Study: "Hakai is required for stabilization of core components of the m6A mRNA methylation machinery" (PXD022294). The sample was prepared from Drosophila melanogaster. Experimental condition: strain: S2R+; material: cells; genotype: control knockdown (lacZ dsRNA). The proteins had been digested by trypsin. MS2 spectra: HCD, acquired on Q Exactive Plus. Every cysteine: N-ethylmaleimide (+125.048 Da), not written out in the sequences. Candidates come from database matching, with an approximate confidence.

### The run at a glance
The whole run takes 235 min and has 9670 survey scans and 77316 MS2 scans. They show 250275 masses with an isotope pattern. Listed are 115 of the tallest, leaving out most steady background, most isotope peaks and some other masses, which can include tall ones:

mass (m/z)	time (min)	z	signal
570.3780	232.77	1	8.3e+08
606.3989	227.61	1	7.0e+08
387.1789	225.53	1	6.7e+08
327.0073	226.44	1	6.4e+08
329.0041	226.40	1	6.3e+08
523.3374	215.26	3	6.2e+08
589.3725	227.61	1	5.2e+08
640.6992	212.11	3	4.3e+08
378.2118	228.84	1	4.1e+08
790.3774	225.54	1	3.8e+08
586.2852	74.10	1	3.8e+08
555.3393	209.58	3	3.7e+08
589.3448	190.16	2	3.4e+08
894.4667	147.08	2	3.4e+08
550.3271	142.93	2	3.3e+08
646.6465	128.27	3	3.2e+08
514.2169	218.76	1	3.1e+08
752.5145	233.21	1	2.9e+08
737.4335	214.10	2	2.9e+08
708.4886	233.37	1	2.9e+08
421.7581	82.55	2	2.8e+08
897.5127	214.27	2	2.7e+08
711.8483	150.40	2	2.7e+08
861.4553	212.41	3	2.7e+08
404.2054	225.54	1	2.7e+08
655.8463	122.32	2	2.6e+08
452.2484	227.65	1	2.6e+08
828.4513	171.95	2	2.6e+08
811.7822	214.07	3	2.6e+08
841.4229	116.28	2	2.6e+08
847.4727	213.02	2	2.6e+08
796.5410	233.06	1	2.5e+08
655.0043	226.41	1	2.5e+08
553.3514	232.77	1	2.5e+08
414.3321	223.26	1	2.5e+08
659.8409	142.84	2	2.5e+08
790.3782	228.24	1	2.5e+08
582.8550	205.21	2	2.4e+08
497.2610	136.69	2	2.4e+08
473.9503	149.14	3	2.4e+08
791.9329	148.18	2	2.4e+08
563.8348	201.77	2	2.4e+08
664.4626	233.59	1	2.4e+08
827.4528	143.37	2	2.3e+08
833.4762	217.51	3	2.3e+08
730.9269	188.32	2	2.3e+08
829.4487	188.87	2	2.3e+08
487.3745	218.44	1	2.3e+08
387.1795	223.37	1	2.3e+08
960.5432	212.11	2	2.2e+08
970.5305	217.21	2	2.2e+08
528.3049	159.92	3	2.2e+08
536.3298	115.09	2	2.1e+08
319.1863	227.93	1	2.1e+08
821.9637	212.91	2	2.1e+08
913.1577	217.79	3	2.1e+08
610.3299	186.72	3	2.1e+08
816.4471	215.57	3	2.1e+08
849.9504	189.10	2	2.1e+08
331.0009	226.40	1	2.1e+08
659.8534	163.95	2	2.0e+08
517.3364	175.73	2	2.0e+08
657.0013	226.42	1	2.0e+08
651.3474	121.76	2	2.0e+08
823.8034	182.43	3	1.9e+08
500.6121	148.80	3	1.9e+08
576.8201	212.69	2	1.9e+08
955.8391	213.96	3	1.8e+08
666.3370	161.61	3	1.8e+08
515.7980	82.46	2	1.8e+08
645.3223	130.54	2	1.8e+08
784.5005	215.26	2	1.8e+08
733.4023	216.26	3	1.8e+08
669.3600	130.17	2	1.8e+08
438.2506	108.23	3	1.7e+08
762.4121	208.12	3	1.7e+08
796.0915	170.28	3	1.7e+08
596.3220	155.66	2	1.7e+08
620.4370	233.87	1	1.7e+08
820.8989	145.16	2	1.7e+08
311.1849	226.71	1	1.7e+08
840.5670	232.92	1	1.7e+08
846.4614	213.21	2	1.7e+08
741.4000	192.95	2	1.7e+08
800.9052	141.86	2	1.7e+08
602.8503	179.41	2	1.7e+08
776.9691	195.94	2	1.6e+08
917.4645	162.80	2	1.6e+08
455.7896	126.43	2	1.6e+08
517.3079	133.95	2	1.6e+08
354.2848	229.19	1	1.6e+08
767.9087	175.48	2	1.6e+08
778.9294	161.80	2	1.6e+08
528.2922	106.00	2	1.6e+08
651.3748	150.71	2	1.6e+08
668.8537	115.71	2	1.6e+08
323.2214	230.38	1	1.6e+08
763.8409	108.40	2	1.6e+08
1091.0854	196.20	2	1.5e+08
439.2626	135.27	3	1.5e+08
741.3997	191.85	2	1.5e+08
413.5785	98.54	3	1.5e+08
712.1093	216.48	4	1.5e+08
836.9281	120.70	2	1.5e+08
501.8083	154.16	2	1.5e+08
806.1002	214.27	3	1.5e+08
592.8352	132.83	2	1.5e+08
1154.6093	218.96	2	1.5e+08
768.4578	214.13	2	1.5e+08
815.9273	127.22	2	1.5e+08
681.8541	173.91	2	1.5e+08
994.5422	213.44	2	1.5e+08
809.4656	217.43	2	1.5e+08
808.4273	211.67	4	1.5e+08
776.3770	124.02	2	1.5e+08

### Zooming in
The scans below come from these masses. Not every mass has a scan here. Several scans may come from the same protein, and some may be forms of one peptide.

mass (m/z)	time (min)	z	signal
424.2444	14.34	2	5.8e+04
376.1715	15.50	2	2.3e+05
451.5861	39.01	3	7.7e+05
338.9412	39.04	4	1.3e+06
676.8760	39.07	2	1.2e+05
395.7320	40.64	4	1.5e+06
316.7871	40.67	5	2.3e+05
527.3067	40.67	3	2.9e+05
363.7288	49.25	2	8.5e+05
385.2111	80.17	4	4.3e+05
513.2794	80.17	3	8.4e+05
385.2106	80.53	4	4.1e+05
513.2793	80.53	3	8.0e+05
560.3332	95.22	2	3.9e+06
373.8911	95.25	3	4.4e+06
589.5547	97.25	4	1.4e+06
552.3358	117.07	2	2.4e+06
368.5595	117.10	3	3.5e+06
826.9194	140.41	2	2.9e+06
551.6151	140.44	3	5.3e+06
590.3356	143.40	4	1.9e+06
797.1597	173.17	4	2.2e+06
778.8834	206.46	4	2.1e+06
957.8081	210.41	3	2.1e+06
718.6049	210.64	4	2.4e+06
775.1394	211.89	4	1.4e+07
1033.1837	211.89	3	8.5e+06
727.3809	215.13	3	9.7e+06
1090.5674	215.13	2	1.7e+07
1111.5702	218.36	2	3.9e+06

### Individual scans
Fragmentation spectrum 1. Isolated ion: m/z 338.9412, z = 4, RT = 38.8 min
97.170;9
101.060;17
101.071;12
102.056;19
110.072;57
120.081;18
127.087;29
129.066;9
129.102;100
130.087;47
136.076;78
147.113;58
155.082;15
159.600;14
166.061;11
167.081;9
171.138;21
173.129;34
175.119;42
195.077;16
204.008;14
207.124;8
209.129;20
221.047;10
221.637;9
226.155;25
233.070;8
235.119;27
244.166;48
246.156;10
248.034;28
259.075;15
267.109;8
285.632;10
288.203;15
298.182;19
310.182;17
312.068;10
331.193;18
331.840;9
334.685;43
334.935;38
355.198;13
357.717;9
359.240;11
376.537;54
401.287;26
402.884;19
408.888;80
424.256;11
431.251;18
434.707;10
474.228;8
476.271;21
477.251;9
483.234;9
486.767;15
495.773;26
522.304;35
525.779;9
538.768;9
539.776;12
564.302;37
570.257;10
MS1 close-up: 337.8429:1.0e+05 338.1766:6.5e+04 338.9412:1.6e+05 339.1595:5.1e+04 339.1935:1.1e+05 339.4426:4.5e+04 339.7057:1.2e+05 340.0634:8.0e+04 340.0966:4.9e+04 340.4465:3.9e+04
Candidates, best first:
  KPHEFNRPSLK 99%
Identified fragments:
102.056  imm. E
110.072  imm. H
120.081  imm. F
129.102  y1-H2O
130.087  y1-NH3
147.113  y1
209.129  b2-NH3
226.155  b2
334.685  prec-NH3 4+
334.935  prec-NH3 4+ isotope
357.717  y6 2+
376.537  y9 3+
402.884  b10 3+
408.888  y10 3+
431.251  y7 2+
486.767  y8-H2O 2+
495.773  y8 2+
538.768  b9-NH3 2+
564.302  y9 2+

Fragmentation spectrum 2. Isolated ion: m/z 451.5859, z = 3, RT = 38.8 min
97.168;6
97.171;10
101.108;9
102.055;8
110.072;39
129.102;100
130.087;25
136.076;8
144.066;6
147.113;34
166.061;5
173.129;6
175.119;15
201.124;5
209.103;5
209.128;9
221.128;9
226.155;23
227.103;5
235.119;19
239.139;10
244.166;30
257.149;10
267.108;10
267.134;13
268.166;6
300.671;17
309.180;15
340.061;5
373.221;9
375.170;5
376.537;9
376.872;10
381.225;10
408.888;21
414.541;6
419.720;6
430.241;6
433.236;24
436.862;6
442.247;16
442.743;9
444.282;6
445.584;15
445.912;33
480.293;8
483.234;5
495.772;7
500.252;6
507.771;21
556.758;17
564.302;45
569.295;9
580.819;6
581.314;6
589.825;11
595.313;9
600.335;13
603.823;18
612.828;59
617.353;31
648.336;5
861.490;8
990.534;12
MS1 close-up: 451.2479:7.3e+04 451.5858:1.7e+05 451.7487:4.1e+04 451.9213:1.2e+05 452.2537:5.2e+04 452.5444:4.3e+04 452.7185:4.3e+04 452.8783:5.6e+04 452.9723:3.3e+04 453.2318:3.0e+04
The same neutral mass as scan 1, at another charge and at about the same time. Recurring here: scan 1's b2, y1, y8 2+, y9 2+, y9 3+ and y10 3+.
Candidates, best first:
  KPHEFNRPSLK 99%
Identified fragments:
101.108  a1
102.055  imm. E
110.072  imm. H
129.102  y1-H2O
130.087  y1-NH3
147.113  y1
209.128  b2-NH3
226.155  b2
376.537  y9 3+
376.872  y9 3+ isotope
408.888  y10 3+
444.282  y4
445.584  prec-H2O 3+
445.912  prec-NH3 3+
495.772  y8 2+
564.302  y9 2+
595.313  b10-NH3 2+
603.823  b10 2+
612.828  y10 2+
861.490  y7
990.534  y8

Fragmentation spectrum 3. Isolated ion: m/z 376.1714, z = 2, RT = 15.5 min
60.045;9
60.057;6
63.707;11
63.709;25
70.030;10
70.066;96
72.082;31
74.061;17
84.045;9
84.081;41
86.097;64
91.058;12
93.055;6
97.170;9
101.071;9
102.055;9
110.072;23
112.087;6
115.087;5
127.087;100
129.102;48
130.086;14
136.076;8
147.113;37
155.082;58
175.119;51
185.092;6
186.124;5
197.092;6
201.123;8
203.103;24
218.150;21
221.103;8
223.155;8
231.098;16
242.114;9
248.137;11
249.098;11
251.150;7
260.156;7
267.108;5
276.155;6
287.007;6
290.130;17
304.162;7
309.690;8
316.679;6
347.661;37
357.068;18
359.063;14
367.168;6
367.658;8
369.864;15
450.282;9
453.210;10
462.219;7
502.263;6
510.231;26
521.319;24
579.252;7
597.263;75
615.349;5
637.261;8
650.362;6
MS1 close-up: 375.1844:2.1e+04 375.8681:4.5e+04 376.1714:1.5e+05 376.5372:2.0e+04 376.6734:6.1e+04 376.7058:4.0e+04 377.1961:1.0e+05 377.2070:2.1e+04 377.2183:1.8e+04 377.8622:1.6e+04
Candidates, best first:
  GPSGYDR 98%
Identified fragments:
60.045  imm. S
70.066  imm. P
112.087  imm. R-NH3
127.087  a2
136.076  imm. Y
155.082  b2
175.119  y1
185.092  internal PS
242.114  b3
290.130  y5-H2O 2+
347.661  y6 2+
367.168  prec-H2O 2+
367.658  prec-NH3 2+
453.210  y3
510.231  y4
579.252  y5-H2O
597.263  y5

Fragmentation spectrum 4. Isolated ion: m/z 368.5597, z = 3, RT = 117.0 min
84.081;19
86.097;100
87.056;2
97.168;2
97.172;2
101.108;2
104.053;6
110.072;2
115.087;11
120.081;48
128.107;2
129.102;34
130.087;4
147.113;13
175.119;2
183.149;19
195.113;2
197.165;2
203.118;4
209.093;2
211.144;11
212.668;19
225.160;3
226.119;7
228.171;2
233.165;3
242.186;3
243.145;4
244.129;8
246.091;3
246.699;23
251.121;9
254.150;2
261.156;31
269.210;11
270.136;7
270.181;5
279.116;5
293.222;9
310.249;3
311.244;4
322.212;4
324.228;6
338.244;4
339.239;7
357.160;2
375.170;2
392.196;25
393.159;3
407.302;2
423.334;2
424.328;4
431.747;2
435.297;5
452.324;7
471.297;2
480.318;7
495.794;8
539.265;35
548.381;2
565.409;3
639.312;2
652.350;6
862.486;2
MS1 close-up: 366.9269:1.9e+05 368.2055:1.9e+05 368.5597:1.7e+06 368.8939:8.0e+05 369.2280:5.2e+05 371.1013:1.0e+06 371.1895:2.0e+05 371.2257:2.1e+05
Candidates, best first:
  IKPILFMNK 99%
Identified fragments:
84.081  imm. K-NH3
86.097  imm. L/I
87.056  imm. N
101.108  imm. K
104.053  imm. M
120.081  imm. F
129.102  y1-H2O
130.087  y1-NH3
147.113  y1
183.149  internal PI-CO
211.144  internal PI
225.160  b2-NH3
242.186  b2
243.145  y2-H2O
244.129  y2-NH3
246.091  internal MN
251.121  internal FM-CO
261.156  y2
270.136  y4 2+
279.116  internal FM
311.244  a3
322.212  b3-NH3
324.228  internal PIL
339.239  b3
375.170  y3-NH3
392.196  y3
393.159  internal FMN
424.328  a4
431.747  y7 2+
435.297  b4-NH3
452.324  b4
471.297  internal PILF
495.794  y8 2+
539.265  y4
548.381  b5-NH3
565.409  b5
652.350  y5
862.486  y7

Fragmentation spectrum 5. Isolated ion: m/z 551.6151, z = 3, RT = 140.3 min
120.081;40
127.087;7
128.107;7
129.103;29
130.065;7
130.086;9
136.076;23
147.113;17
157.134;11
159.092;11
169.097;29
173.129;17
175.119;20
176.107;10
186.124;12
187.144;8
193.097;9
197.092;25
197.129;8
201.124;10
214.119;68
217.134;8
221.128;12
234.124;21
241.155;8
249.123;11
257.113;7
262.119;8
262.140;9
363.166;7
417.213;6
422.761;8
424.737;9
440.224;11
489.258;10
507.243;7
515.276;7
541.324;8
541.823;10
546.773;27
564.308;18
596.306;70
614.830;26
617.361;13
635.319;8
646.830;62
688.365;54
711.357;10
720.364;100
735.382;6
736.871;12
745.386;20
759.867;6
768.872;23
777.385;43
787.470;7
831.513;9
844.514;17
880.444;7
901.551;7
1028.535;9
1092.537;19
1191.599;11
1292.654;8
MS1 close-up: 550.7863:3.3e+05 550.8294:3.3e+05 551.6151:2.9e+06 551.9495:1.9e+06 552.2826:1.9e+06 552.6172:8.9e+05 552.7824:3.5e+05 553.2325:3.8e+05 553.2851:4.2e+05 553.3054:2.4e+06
Candidates, best first:
  VNFTVDEIRGLM[+15.9949]DK 99%
Identified fragments:
120.081  imm. F
129.103  y1-H2O
130.086  y1-NH3
147.113  y1
173.129  internal TV-CO
186.124  a2
197.092  b2-NH3
201.124  internal TV
214.119  b2
221.128  internal FT-CO
234.124  internal NF-CO
249.123  internal FT
262.119  internal NF
262.140  y2
363.166  internal NFT
424.737  y7 2+
489.258  y8 2+
546.773  y9 2+
564.308  y10-CH4SO 2+
596.306  y10 2+
614.830  y11-CH4SO 2+
646.830  y11 2+
688.365  y12-CH4SO 2+
711.357  y12-H2O 2+
720.364  y12 2+
735.382  y6
745.386  y13-CH4SO 2+
768.872  y13-NH3 2+
777.385  y13 2+
1028.535  y9-CH4SO
1092.537  y9
1191.599  y10
1292.654  y11

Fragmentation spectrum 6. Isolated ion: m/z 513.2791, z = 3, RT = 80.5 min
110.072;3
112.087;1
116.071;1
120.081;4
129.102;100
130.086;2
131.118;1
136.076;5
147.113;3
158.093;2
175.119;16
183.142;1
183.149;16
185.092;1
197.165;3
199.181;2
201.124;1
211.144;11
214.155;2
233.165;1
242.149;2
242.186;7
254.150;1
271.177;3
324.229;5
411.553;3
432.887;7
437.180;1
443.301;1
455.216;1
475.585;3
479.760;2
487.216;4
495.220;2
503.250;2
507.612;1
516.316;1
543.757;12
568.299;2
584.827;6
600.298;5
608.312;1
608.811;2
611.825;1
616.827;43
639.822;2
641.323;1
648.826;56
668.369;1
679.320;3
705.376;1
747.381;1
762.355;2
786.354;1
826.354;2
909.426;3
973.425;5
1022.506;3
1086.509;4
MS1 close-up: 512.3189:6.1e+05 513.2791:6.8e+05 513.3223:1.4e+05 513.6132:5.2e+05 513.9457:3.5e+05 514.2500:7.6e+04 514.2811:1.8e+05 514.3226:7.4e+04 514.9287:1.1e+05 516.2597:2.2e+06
Relative to scan 4, this peptide measures about 434.16 Da heavier. Recurring here: scan 4's b2. Moved by the same mass, divided by the ion's charge: scan 4's y3 to 826.354 (y6 here), y4 to 973.425 (y7 here), y4 2+ to 487.216 (y7 2+ here), y5 to 1086.509 (y8 here), y7 2+ to 648.826 (y10 2+ here).
Candidates, best first:
  IKPILFM[+15.9949]NKM[+15.9949]DR 99%
Identified fragments:
112.087  imm. R-NH3
120.081  imm. F
158.093  y1-NH3
175.119  y1
242.186  b2
324.229  internal PIL
432.887  y10 3+
437.180  y3
455.216  y7-CH4SO 2+
475.585  y11 3+
487.216  y7 2+
543.757  y8 2+
568.299  y9-CH4SO 2+
600.298  y9 2+
616.827  y10-CH4SO 2+
639.822  y10-H2O 2+
648.826  y10 2+
679.320  y5
762.355  y6-CH4SO
826.354  y6
909.426  y7-CH4SO
973.425  y7
1022.506  y8-CH4SO
1086.509  y8

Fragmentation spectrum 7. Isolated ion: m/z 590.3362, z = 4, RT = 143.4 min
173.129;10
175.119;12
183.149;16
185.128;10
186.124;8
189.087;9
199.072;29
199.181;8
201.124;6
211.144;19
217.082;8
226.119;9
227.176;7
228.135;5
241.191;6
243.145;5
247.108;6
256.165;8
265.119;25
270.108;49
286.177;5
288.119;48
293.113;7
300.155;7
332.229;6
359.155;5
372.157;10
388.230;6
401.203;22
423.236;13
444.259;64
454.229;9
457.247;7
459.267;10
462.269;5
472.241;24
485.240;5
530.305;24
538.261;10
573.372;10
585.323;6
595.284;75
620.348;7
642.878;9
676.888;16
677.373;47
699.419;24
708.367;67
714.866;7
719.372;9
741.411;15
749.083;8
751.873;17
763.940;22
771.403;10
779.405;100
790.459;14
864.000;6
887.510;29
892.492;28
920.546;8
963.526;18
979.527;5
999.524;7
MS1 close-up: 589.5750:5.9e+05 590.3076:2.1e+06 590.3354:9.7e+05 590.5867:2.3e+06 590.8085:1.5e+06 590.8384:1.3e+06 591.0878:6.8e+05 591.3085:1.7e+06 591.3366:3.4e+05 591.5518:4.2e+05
Candidates, best first: no reliable match
Several fragments fit a peptide of similar m/z: DTALALGDFTR (2+, m/z 590.30): y1 175.119, b2 217.082, b3 288.119, b4 401.203, y3 423.236, b5 472.241, y4 538.261, b6 585.323, y5 595.284, y6 708.367, y7 779.405, y8 892.492, y9 963.526

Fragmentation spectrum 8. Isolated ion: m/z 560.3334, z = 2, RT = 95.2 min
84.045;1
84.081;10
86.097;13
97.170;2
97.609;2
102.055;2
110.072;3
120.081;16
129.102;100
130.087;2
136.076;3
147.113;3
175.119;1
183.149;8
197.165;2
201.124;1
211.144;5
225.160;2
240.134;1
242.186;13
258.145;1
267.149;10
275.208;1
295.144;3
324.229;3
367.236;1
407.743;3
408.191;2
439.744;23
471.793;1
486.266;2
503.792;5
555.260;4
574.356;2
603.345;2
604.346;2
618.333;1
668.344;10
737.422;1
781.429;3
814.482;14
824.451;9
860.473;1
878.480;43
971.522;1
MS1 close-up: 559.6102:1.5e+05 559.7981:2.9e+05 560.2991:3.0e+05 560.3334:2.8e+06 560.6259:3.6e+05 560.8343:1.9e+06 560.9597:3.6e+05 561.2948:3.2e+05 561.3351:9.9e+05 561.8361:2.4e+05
Against scan 4, this peptide measures about 15.99 Da heavier. The peaks in common include scan 4's b2 and y1. Moved by the same mass, divided by the ion's charge: scan 4's y3 to 408.191, y4 to 555.260, y5 to 668.344, y7 to 878.480, y7 2+ to 439.744.
Candidates, best first:
  IKPILFM[+15.9949]NK 99%
Identified fragments:
84.081  imm. K-NH3
86.097  imm. L/I
120.081  imm. F
129.102  y1-H2O
130.087  y1-NH3
147.113  y1
183.149  internal PI-CO
211.144  internal PI
225.160  b2-NH3
242.186  b2
324.229  internal PIL
407.743  y7-CH4SO 2+
408.191  y3
439.744  y7 2+
471.793  y8-CH4SO 2+
503.792  y8 2+
555.260  y4
604.346  y5-CH4SO
618.333  internal PILFM[+15.9949]
668.344  y5
781.429  y6
814.482  y7-CH4SO
878.480  y7
Probably mixed in: FFSYGLEKK (2+, m/z 559.80): y2 275.208, b2 295.144, y5 574.356, y6 737.422, y7 824.451, y8 971.522

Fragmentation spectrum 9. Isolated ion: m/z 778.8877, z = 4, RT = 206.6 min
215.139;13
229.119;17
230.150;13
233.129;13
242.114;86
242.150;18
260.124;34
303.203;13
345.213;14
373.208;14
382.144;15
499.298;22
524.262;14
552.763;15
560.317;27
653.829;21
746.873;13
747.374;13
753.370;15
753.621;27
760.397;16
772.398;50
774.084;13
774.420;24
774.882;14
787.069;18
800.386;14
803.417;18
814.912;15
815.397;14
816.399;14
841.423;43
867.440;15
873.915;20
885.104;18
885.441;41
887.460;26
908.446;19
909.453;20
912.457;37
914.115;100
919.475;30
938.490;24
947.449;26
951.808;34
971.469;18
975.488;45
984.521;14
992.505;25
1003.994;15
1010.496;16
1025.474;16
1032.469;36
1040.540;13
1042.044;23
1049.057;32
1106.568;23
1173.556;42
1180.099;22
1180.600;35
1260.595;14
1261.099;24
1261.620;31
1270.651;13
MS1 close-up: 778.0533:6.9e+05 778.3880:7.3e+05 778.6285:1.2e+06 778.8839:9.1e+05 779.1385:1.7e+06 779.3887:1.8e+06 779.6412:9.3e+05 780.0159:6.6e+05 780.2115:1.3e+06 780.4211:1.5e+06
Candidates, best first:
  STAISMYFEVEEKDLVFITHPDQREK 99%
Identified fragments:
215.139  internal IT
229.119  internal EV
242.114  b3-H2O
260.124  b3
345.213  a4
373.208  b4
382.144  internal SMY
560.317  y4
772.398  y6
787.069  y19 3+
841.423  y20 3+
885.104  y21 3+
885.441  y21 3+ isotope
909.453  y7
914.115  y22 3+
919.475  y15-NH3 2+
951.808  y23 3+
975.488  y24 3+
992.505  y16 2+
1010.496  y8
1042.044  y17 2+
1106.568  y18 2+
1180.099  y19 2+
1180.600  y19 2+ isotope
1270.651  y10

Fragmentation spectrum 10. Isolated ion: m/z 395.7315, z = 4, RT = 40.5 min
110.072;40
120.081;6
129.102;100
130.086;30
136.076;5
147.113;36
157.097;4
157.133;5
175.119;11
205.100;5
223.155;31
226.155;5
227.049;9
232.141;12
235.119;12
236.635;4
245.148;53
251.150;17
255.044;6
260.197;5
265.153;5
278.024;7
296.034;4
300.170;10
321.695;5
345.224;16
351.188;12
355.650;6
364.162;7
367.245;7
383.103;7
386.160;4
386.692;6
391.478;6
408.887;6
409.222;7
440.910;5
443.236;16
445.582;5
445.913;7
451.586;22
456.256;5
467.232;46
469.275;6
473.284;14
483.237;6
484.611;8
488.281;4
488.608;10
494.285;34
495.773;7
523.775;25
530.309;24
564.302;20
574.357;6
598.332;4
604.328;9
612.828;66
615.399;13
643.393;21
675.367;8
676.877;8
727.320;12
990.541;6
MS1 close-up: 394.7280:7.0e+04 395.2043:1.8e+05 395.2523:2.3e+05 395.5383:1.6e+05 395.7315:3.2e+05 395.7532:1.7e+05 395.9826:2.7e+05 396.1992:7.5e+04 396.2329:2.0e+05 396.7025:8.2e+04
Compared with scan 2, this peptide measures about 227.16 Da heavier. The peaks in common include that scan's y1, y8, y8 2+, y9 2+, y10 2+ and y10 3+.
Candidates, best first:
  VKKPHEFNRPSLK 99%
Identified fragments:
110.072  imm. H
120.081  imm. F
129.102  y1-H2O
130.086  y1-NH3
147.113  y1
260.197  y2
364.162  internal PHE
391.478  prec-NH3 4+
408.887  y10 3+
409.222  y10 3+ isotope
440.910  b11 3+
451.586  y11 3+
494.285  y12 3+
495.773  y8 2+
564.302  y9 2+
612.828  y10 2+
676.877  y11 2+
990.541  y8

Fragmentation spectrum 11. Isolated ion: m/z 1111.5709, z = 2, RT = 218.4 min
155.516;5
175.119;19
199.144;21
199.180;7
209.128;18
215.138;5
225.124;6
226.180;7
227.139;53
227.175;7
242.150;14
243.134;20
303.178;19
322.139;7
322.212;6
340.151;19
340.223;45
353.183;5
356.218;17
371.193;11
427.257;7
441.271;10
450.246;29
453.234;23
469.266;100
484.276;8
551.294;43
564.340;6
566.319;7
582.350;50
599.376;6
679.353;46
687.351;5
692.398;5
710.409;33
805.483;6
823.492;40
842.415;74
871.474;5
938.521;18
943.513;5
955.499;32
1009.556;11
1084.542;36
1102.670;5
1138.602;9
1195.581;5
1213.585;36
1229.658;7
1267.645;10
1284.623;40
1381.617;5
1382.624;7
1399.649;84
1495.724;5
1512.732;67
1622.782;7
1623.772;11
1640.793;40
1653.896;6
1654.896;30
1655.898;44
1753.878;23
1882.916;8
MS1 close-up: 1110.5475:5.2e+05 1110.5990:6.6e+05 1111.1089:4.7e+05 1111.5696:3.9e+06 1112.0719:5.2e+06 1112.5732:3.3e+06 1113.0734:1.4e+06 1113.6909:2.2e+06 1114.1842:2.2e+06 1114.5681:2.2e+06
Candidates, best first:
  [+42.0106]-ALLELQLDAEELYQTFQR 70%
Identified fragments:
175.119  y1
199.144  a2
199.180  internal LL-CO
209.128  b2-H2O
215.138  internal LE-CO
225.124  internal LE-H2O
227.139  b2
227.175  internal LL
242.150  internal LQ
243.134  internal LE
303.178  y2
322.212  b3-H2O
340.223  b3
353.183  internal ELQ-H2O
356.218  internal LLE
371.193  internal ELQ
441.271  a4
450.246  y3
469.266  b4
484.276  internal LELQ
551.294  y4
564.340  b5-H2O
582.350  b5
679.353  y5
692.398  b6-H2O
710.409  b6
805.483  b7-H2O
823.492  b7
842.415  y6
938.521  b8
955.499  y7
1009.556  b9
1084.542  y8
1138.602  b10
1195.581  y9-H2O
1213.585  y9
1267.645  b11
1284.623  y10
1382.624  y11-NH3
1399.649  y11
1512.732  y12
1622.782  y13-H2O
1623.772  y13-NH3
1640.793  y13
1753.878  y14
1882.916  y15

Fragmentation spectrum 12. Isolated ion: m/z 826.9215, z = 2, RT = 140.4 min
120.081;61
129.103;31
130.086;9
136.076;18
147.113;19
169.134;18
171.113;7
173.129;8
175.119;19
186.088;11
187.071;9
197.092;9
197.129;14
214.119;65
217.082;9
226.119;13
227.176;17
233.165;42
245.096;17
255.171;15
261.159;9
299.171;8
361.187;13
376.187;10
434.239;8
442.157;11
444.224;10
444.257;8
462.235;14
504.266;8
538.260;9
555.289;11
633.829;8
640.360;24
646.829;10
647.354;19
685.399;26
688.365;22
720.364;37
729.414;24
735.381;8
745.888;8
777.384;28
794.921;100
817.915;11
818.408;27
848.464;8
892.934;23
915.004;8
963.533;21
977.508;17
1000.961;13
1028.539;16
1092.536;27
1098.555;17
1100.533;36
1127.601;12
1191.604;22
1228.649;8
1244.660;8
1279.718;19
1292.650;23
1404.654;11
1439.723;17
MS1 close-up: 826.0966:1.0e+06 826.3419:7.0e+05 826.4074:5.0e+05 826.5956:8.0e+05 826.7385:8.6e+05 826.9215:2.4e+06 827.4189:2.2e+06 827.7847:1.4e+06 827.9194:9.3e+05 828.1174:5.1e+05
Same neutral mass as scan 5, in a different charge state and at about the same time. The peaks in common include scan 5's y1, y6, y9, y10, y11, y11 2+, y12 2+ and y13 2+.
Candidates, best first:
  VNFTVDEIRGLM[+15.9949]DK 99%
Identified fragments:
120.081  imm. F
129.103  y1-H2O
130.086  y1-NH3
147.113  y1
197.092  b2-NH3
214.119  b2
361.187  b3
434.239  a4
444.224  b4-H2O
462.235  b4
538.260  y9-NH3 2+
646.829  y11 2+
688.365  y12-CH4SO 2+
720.364  y12 2+
735.381  y6
777.384  y13 2+
794.921  prec-CH4SO 2+
817.915  prec-H2O 2+
818.408  prec-NH3 2+
848.464  y7
977.508  y8
1028.539  y9-CH4SO
1092.536  y9
1127.601  y10-CH4SO
1191.604  y10
1228.649  y11-CH4SO
1244.660  b11
1292.650  y11
1439.723  y12

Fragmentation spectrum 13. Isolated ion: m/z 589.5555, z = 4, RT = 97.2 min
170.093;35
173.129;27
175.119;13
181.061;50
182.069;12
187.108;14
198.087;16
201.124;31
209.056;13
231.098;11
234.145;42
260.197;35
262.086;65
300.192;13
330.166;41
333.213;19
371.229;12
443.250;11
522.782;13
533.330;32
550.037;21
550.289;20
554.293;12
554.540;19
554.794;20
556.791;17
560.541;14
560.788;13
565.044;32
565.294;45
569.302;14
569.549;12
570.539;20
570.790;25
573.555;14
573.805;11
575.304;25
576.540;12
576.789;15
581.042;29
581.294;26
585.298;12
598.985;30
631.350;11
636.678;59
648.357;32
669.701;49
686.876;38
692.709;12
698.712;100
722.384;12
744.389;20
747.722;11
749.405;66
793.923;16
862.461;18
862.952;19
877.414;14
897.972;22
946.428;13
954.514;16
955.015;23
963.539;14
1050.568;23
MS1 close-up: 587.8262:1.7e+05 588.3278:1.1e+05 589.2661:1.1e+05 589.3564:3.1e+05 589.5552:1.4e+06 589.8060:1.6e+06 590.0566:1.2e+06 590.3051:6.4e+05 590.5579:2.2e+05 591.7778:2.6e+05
Candidates, best first:
  NM[+15.9949]SVIAHVDHGKSTLTDSLVSK 99%
Identified fragments:
173.129  internal SL-CO
187.108  internal SV
198.087  b2-CH4SO
201.124  internal SL
234.145  y2
262.086  b2
300.192  internal SVI
330.166  internal LTD
333.213  y3
371.229  internal SVIA
533.330  y5
573.555  prec-CH4SO 4+
573.805  prec-CH4SO 4+ isotope
575.304  y16 3+
585.298  prec-NH3 4+
598.985  y17 3+
636.678  y18 3+
648.357  y6
669.701  y19 3+
686.876  y13 2+
698.712  y20 3+
744.389  y14 2+
747.722  y21 3+
749.405  y7
793.923  y15 2+
862.461  y16 2+
897.972  y17 2+
954.514  y18 2+
955.015  y18 2+ isotope
963.539  y9
1050.568  y10

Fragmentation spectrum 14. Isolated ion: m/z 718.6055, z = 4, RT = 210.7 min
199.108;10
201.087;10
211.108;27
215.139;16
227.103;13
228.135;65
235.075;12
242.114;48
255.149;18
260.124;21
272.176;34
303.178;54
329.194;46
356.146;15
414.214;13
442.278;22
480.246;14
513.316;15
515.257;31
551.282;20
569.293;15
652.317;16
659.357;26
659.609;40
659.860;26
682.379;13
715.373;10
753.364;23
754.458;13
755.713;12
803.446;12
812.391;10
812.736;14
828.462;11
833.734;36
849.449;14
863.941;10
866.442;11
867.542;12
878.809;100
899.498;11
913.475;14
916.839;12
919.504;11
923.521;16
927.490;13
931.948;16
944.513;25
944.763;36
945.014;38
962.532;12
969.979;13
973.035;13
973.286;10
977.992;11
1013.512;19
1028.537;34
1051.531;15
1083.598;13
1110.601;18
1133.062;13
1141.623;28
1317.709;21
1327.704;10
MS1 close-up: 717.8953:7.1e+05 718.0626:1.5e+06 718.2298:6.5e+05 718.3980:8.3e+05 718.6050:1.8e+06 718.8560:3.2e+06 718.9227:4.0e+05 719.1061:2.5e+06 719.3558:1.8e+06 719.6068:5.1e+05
Candidates, best first:
  STAISM[+15.9949]YFEVEEKDLVFITHPDQR 99%
Identified fragments:
242.114  b3-H2O
260.124  b3
303.178  y2
515.257  y4
652.317  y5
753.364  y6
755.713  y18 3+
833.734  y20 3+
863.941  y14 2+
866.442  y7
913.475  y15 2+
977.992  y16 2+
1013.512  y8
1051.531  y17 2+
1133.062  y18 2+

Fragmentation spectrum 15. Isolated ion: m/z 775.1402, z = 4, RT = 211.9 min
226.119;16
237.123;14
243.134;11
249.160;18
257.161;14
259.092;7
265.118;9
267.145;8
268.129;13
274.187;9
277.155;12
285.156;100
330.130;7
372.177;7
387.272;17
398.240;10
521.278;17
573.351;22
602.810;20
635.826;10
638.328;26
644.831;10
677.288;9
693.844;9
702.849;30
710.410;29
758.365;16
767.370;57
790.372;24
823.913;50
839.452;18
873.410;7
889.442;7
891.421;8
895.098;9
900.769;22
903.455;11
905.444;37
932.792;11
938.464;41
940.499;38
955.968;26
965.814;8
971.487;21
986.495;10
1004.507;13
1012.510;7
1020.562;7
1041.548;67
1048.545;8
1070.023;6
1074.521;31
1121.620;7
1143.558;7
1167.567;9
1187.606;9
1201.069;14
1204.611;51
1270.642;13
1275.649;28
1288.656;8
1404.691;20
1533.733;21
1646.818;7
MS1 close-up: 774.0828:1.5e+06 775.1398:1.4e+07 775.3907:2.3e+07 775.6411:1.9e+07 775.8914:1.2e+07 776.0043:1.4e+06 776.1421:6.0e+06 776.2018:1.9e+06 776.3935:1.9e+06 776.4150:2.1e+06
Candidates, best first:
  NAVIGNKDFDLTYLEEAYTTEHWLVR 99%
Identified fragments:
237.123  internal TY-CO
243.134  internal LE
249.160  internal YL-CO
257.161  a3
259.092  internal EE
265.118  internal TY
267.145  b3-H2O
268.129  b3-NH3
274.187  y2
277.155  internal YL
285.156  b3
330.130  internal EEA
372.177  internal LEE
387.272  y3
398.240  b4
521.278  y8 2+
573.351  y4
602.810  y9 2+
635.826  b12-H2O 2+
638.328  y10 2+
644.831  b12 2+
693.844  y11-H2O 2+
702.849  y11 2+
710.410  y5
758.365  y12-H2O 2+
767.370  y12 2+
823.913  y13 2+
839.452  y6
900.769  y22 3+
905.444  y14 2+
938.464  y23 3+
940.499  y7
955.968  y15 2+
971.487  y24 3+
1012.510  y16 2+
1041.548  y8
1070.023  y17 2+
1074.521  b10
1143.558  y18 2+
1187.606  b11
1201.069  y19 2+
1204.611  y9
1270.642  b12-H2O
1275.649  y10
1288.656  b12
1404.691  y11
1533.733  y12
1646.818  y13

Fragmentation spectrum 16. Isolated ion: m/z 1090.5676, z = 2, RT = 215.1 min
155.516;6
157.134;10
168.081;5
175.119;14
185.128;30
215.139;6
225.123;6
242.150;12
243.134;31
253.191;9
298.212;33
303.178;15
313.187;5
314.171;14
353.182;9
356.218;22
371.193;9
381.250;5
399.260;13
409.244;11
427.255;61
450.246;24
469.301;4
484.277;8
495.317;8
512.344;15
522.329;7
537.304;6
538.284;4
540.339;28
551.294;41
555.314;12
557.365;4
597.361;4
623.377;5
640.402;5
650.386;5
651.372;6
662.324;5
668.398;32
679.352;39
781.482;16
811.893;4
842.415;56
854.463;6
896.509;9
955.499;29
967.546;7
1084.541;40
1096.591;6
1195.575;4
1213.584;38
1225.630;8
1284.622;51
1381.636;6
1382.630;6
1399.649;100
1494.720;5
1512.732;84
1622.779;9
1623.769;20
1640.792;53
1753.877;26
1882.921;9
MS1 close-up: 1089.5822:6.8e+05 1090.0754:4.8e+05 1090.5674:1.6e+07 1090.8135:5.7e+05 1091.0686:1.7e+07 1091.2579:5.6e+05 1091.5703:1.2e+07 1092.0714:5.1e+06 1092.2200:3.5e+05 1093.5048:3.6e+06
Candidates, best first:
  ALLELQLDAEELYQTFQR 99%
Identified fragments:
157.134  a2
175.119  y1
185.128  b2
215.139  internal LE-CO
225.123  internal LE-H2O
242.150  internal LQ
243.134  internal LE
298.212  b3
303.178  y2
353.182  internal ELQ-H2O
356.218  internal LLE
371.193  internal ELQ
399.260  a4
409.244  b4-H2O
427.255  b4
450.246  y3
469.301  internal LLEL
484.277  internal LELQ
512.344  a5
522.329  b5-H2O
540.339  b5
551.294  y4
640.402  a6
650.386  b6-H2O
651.372  b6-NH3
662.324  y5-NH3
668.398  b6
679.352  y5
781.482  b7
811.893  y13-H2O 2+
842.415  y6
896.509  b8
955.499  y7
967.546  b9
1084.541  y8
1096.591  b10
1195.575  y9-H2O
1213.584  y9
1225.630  b11
1284.622  y10
1381.636  y11-H2O
1382.630  y11-NH3
1399.649  y11
1494.720  y12-H2O
1512.732  y12
1622.779  y13-H2O
1623.769  y13-NH3
1640.792  y13
1753.877  y14
1882.921  y15

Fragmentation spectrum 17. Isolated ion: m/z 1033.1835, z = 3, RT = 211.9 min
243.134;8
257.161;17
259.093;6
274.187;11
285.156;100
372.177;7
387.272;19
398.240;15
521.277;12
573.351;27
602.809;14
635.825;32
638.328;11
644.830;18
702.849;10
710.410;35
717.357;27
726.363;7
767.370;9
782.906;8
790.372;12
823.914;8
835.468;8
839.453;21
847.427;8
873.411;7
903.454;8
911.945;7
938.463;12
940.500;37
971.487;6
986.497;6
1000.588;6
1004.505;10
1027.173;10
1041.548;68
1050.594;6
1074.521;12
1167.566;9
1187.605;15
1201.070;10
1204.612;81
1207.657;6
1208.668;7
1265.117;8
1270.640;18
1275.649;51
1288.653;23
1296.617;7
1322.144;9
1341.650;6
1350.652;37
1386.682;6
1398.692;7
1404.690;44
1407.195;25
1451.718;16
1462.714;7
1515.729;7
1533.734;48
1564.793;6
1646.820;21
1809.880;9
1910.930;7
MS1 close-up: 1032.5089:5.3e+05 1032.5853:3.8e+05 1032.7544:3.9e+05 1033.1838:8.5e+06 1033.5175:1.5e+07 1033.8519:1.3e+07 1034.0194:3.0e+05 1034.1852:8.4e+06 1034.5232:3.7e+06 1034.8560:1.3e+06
Same neutral mass as scan 15, at another charge and at about the same time. Recurring here: that scan's y11, y11 2+, y12, y12 2+, y13, y13 2+, y19 2+ and y24 3+.
Candidates, best first:
  NAVIGNKDFDLTYLEEAYTTEHWLVR 99%
Identified fragments:
243.134  internal LE
257.161  a3
259.093  internal EE
274.187  y2
285.156  b3
372.177  internal LEE
387.272  y3
398.240  b4
521.277  y8 2+
573.351  y4
602.809  y9 2+
635.825  b12-H2O 2+
638.328  y10 2+
644.830  b12 2+
702.849  y11 2+
710.410  y5
717.357  b13-H2O 2+
726.363  b13 2+
767.370  y12 2+
782.906  b14 2+
823.914  y13 2+
839.453  y6
847.427  b15 2+
911.945  b16 2+
938.463  b17-H2O 2+
940.500  y7
971.487  y24 3+
1027.173  prec-H2O 3+
1041.548  y8
1074.521  b10
1187.605  b11
1201.070  y19 2+
1204.612  y9
1265.117  y20 2+
1270.640  b12-H2O
1275.649  y10
1288.653  b12
1322.144  y21 2+
1341.650  y22-H2O 2+
1350.652  y22 2+
1386.682  y11-H2O
1398.692  y23-NH3 2+
1404.690  y11
1407.195  y23 2+
1451.718  b13
1515.729  y12-H2O
1533.734  y12
1564.793  b14
1646.820  y13
1809.880  y14
1910.930  y15

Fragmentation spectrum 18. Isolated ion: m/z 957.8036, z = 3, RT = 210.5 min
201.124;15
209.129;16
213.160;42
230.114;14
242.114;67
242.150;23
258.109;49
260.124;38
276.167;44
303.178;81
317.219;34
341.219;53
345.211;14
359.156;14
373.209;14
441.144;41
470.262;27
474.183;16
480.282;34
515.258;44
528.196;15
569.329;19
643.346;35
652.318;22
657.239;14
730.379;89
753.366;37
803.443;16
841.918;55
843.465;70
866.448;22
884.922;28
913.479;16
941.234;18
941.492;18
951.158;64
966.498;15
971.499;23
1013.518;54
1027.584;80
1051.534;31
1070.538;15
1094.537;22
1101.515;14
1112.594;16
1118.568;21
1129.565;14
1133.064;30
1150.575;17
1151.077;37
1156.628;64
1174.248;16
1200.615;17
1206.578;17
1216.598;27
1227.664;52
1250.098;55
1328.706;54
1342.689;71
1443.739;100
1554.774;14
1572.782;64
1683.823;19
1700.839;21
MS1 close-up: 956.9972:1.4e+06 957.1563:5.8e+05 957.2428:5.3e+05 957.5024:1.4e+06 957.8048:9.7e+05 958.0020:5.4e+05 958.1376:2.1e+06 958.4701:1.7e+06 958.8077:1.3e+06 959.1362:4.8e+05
The same neutral mass as scan 14, in a different charge state and at about the same time. Shared peaks include that scan's y4, y5, y6, y7, y8, y15 2+, y17 2+ and y18 2+.
Candidates, best first:
  STAISM[+15.9949]YFEVEEKDLVFITHPDQR 99%
Identified fragments:
242.114  b3-H2O
260.124  b3
303.178  y2
345.211  a4
373.209  b4
515.258  y4
652.318  y5
753.366  y6
866.448  y7
913.479  y15 2+
1013.518  y8
1051.534  y17 2+
1112.594  y9
1133.064  y18 2+
1206.578  y19 2+
1250.098  y20 2+

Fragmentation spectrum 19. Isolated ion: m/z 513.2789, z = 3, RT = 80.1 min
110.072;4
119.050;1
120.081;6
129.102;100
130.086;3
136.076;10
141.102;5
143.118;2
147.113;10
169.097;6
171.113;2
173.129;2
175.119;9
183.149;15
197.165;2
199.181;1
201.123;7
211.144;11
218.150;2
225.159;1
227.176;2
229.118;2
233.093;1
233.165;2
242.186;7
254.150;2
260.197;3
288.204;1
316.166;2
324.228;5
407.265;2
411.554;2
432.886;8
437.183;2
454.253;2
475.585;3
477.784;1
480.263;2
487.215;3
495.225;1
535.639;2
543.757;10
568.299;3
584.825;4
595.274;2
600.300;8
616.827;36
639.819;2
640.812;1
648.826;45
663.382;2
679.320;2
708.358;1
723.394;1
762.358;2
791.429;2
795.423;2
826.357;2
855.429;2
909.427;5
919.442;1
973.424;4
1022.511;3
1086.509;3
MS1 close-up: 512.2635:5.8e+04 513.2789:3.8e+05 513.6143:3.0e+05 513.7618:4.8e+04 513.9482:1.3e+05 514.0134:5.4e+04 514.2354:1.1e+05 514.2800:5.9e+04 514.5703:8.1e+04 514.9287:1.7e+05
The same precursor as scan 6 and at about the same time. Shared peaks include scan 6's y7, y7 2+, y8, y8 2+, y9 2+, y10 2+, y10 3+ and y11 3+.
Candidates, best first:
  IKPILFM[+15.9949]NKM[+15.9949]DR 99%
Identified fragments:
120.081  imm. F
175.119  y1
218.150  b4-NH3 2+
225.159  b2-NH3
242.186  b2
324.228  internal PIL
432.886  y10 3+
437.183  y3
475.585  y11 3+
487.215  y7 2+
543.757  y8 2+
568.299  y9-CH4SO 2+
600.300  y9 2+
616.827  y10-CH4SO 2+
639.819  y10-H2O 2+
648.826  y10 2+
679.320  y5
762.358  y6-CH4SO
826.357  y6
909.427  y7-CH4SO
973.424  y7
1022.511  y8-CH4SO
1086.509  y8

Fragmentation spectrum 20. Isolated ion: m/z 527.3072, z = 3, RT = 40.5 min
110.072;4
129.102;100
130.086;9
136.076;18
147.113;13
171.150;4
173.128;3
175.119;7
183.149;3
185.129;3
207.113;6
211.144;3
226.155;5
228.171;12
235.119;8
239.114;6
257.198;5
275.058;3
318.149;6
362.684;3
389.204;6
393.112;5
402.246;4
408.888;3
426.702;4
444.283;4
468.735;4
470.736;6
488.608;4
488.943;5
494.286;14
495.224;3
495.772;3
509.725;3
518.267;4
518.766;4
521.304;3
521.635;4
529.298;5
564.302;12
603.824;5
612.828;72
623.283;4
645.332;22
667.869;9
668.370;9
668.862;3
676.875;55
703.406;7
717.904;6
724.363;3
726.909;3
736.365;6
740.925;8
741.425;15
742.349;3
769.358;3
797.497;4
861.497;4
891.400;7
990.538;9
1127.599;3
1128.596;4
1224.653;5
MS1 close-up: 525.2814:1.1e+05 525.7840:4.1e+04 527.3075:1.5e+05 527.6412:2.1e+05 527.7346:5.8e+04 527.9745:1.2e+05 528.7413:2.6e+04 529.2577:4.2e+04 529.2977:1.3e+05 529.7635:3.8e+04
Same neutral mass as scan 10, in a different charge state and at about the same time. The peaks in common include scan 10's y1, y8, y8 2+, y9 2+, y10 2+, y10 3+, y11 2+ and y12 3+.
Candidates, best first:
  VKKPHEFNRPSLK 99%
Identified fragments:
110.072  imm. H
129.102  y1-H2O
130.086  y1-NH3
147.113  y1
211.144  b2-NH3
226.155  internal KP
228.171  b2
235.119  internal PH
257.198  internal KK
408.888  y10 3+
444.283  y4
494.286  y12 3+
495.772  y8 2+
521.304  prec-H2O 3+
521.635  prec-NH3 3+
564.302  y9 2+
603.824  y10-H2O 2+
612.828  y10 2+
667.869  y11-H2O 2+
668.370  y11-H2O 2+ isotope
676.875  y11 2+
740.925  y12 2+
741.425  y12 2+ isotope
861.497  y7
990.538  y8
1127.599  y9
1224.653  y10

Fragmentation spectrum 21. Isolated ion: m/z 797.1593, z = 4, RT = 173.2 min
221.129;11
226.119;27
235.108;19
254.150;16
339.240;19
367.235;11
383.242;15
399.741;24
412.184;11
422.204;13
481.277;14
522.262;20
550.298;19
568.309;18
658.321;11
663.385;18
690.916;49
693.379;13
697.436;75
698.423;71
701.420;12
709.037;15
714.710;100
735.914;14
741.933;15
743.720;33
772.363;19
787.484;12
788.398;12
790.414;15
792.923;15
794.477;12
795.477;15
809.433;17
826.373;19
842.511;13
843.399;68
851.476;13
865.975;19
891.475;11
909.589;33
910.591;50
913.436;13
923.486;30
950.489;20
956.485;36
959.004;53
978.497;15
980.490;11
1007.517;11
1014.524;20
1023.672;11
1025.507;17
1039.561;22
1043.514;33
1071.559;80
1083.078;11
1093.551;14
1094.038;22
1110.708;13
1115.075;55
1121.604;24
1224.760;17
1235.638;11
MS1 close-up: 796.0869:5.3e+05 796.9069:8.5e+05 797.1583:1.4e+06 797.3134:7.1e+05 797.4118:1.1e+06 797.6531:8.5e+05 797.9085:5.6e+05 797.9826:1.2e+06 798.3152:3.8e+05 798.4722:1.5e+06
Candidates, best first: no confident match

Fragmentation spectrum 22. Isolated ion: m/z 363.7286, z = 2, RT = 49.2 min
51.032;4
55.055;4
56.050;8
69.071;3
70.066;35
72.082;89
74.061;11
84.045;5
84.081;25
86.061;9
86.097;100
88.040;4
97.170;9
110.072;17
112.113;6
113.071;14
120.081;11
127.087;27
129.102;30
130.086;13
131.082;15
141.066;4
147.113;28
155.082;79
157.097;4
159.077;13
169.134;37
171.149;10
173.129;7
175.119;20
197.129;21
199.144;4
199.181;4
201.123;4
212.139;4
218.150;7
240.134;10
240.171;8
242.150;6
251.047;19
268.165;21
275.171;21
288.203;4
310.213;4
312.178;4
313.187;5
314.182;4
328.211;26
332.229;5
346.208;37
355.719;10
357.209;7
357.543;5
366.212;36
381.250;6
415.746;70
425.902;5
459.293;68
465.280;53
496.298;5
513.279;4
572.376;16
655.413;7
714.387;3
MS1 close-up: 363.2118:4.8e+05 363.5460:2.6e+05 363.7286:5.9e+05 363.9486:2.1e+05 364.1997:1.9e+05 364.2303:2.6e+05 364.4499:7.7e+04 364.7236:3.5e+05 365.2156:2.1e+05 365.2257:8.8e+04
Candidates, best first: unidentified

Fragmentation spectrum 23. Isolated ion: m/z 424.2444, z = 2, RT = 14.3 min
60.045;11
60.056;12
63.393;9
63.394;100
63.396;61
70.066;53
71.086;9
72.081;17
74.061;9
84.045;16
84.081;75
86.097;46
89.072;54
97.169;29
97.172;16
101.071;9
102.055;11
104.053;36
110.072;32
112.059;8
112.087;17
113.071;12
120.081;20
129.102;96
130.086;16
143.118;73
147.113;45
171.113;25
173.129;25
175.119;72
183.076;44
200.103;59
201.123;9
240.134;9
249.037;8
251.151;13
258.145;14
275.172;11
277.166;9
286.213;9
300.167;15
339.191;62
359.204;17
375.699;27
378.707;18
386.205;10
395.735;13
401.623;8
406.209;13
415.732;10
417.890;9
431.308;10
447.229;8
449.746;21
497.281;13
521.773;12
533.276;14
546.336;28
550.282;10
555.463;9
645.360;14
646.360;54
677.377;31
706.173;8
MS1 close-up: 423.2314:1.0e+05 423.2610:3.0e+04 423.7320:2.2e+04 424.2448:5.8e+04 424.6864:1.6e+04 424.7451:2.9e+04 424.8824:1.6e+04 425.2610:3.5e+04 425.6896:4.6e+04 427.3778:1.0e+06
Candidates, best first:
  GLMDKKR 75%
Identified fragments:
84.081  imm. K-NH3
86.097  imm. L/I
104.053  imm. M
112.087  imm. R-NH3
143.118  a2
171.113  b2
175.119  y1
339.191  y5 2+
395.735  y6 2+
415.732  prec-NH3 2+
431.308  y3
546.336  y4
677.377  y5

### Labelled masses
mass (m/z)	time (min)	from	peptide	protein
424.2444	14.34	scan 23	GLMDKKR (uncertain)	eEF2, if the peptide is right
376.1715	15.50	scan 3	GPSGYDR	Stt3B
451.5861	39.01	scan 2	KPHEFNRPSLK	Stt3B
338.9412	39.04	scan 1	KPHEFNRPSLK	Stt3B
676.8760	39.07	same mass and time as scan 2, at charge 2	KPHEFNRPSLK	Stt3B
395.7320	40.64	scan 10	VKKPHEFNRPSLK	Stt3B
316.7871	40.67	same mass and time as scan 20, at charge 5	VKKPHEFNRPSLK	Stt3B
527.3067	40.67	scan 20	VKKPHEFNRPSLK	Stt3B
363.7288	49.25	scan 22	unlabelled	-
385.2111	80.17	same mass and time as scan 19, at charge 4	IKPILFM[+15.9949]NKM[+15.9949]DR	eEF2
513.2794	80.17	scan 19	IKPILFM[+15.9949]NKM[+15.9949]DR	eEF2
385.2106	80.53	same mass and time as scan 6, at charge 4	IKPILFM[+15.9949]NKM[+15.9949]DR	eEF2
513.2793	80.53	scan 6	IKPILFM[+15.9949]NKM[+15.9949]DR	eEF2
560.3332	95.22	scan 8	IKPILFM[+15.9949]NK	eEF2
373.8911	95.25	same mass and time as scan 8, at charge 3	IKPILFM[+15.9949]NK	eEF2
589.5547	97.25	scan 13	NM[+15.9949]SVIAHVDHGKSTLTDSLVSK	eEF2
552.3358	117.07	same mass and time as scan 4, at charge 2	IKPILFMNK	eEF2
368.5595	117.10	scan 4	IKPILFMNK	eEF2
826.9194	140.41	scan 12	VNFTVDEIRGLM[+15.9949]DK	eEF2
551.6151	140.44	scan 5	VNFTVDEIRGLM[+15.9949]DK	eEF2
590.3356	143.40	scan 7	unlabelled	-
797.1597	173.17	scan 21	unlabelled	-
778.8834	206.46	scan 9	STAISMYFEVEEKDLVFITHPDQREK	eEF2
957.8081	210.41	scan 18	STAISM[+15.9949]YFEVEEKDLVFITHPDQR	eEF2
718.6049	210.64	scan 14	STAISM[+15.9949]YFEVEEKDLVFITHPDQR	eEF2
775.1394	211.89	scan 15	NAVIGNKDFDLTYLEEAYTTEHWLVR	Stt3B
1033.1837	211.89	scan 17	NAVIGNKDFDLTYLEEAYTTEHWLVR	Stt3B
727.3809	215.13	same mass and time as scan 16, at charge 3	ALLELQLDAEELYQTFQR	eEF2
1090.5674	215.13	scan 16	ALLELQLDAEELYQTFQR	eEF2
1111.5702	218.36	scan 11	[+42.0106]-ALLELQLDAEELYQTFQR (uncertain)	eEF2, if the peptide is right

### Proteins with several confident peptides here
- Scans 1, 2, 3, 10, 15, 17 and 20: 4 peptides of dolichyl-diphosphooligosaccharide--protein glycotransferase (Stt3B, Q7KN63). These scans cover residues 709-715, 718-743 and 747-759 of its 797 residues.
- Scans 4, 5, 6, 8, 9, 12, 13, 14, 16, 18 and 19: 7 peptides of Eukaryotic translation elongation factor 2 (eEF2, P13060). These scans cover residues 2-15, 21-42, 72-97 and 155-184 of its 844 residues. Scans 11 and 23 may belong here too.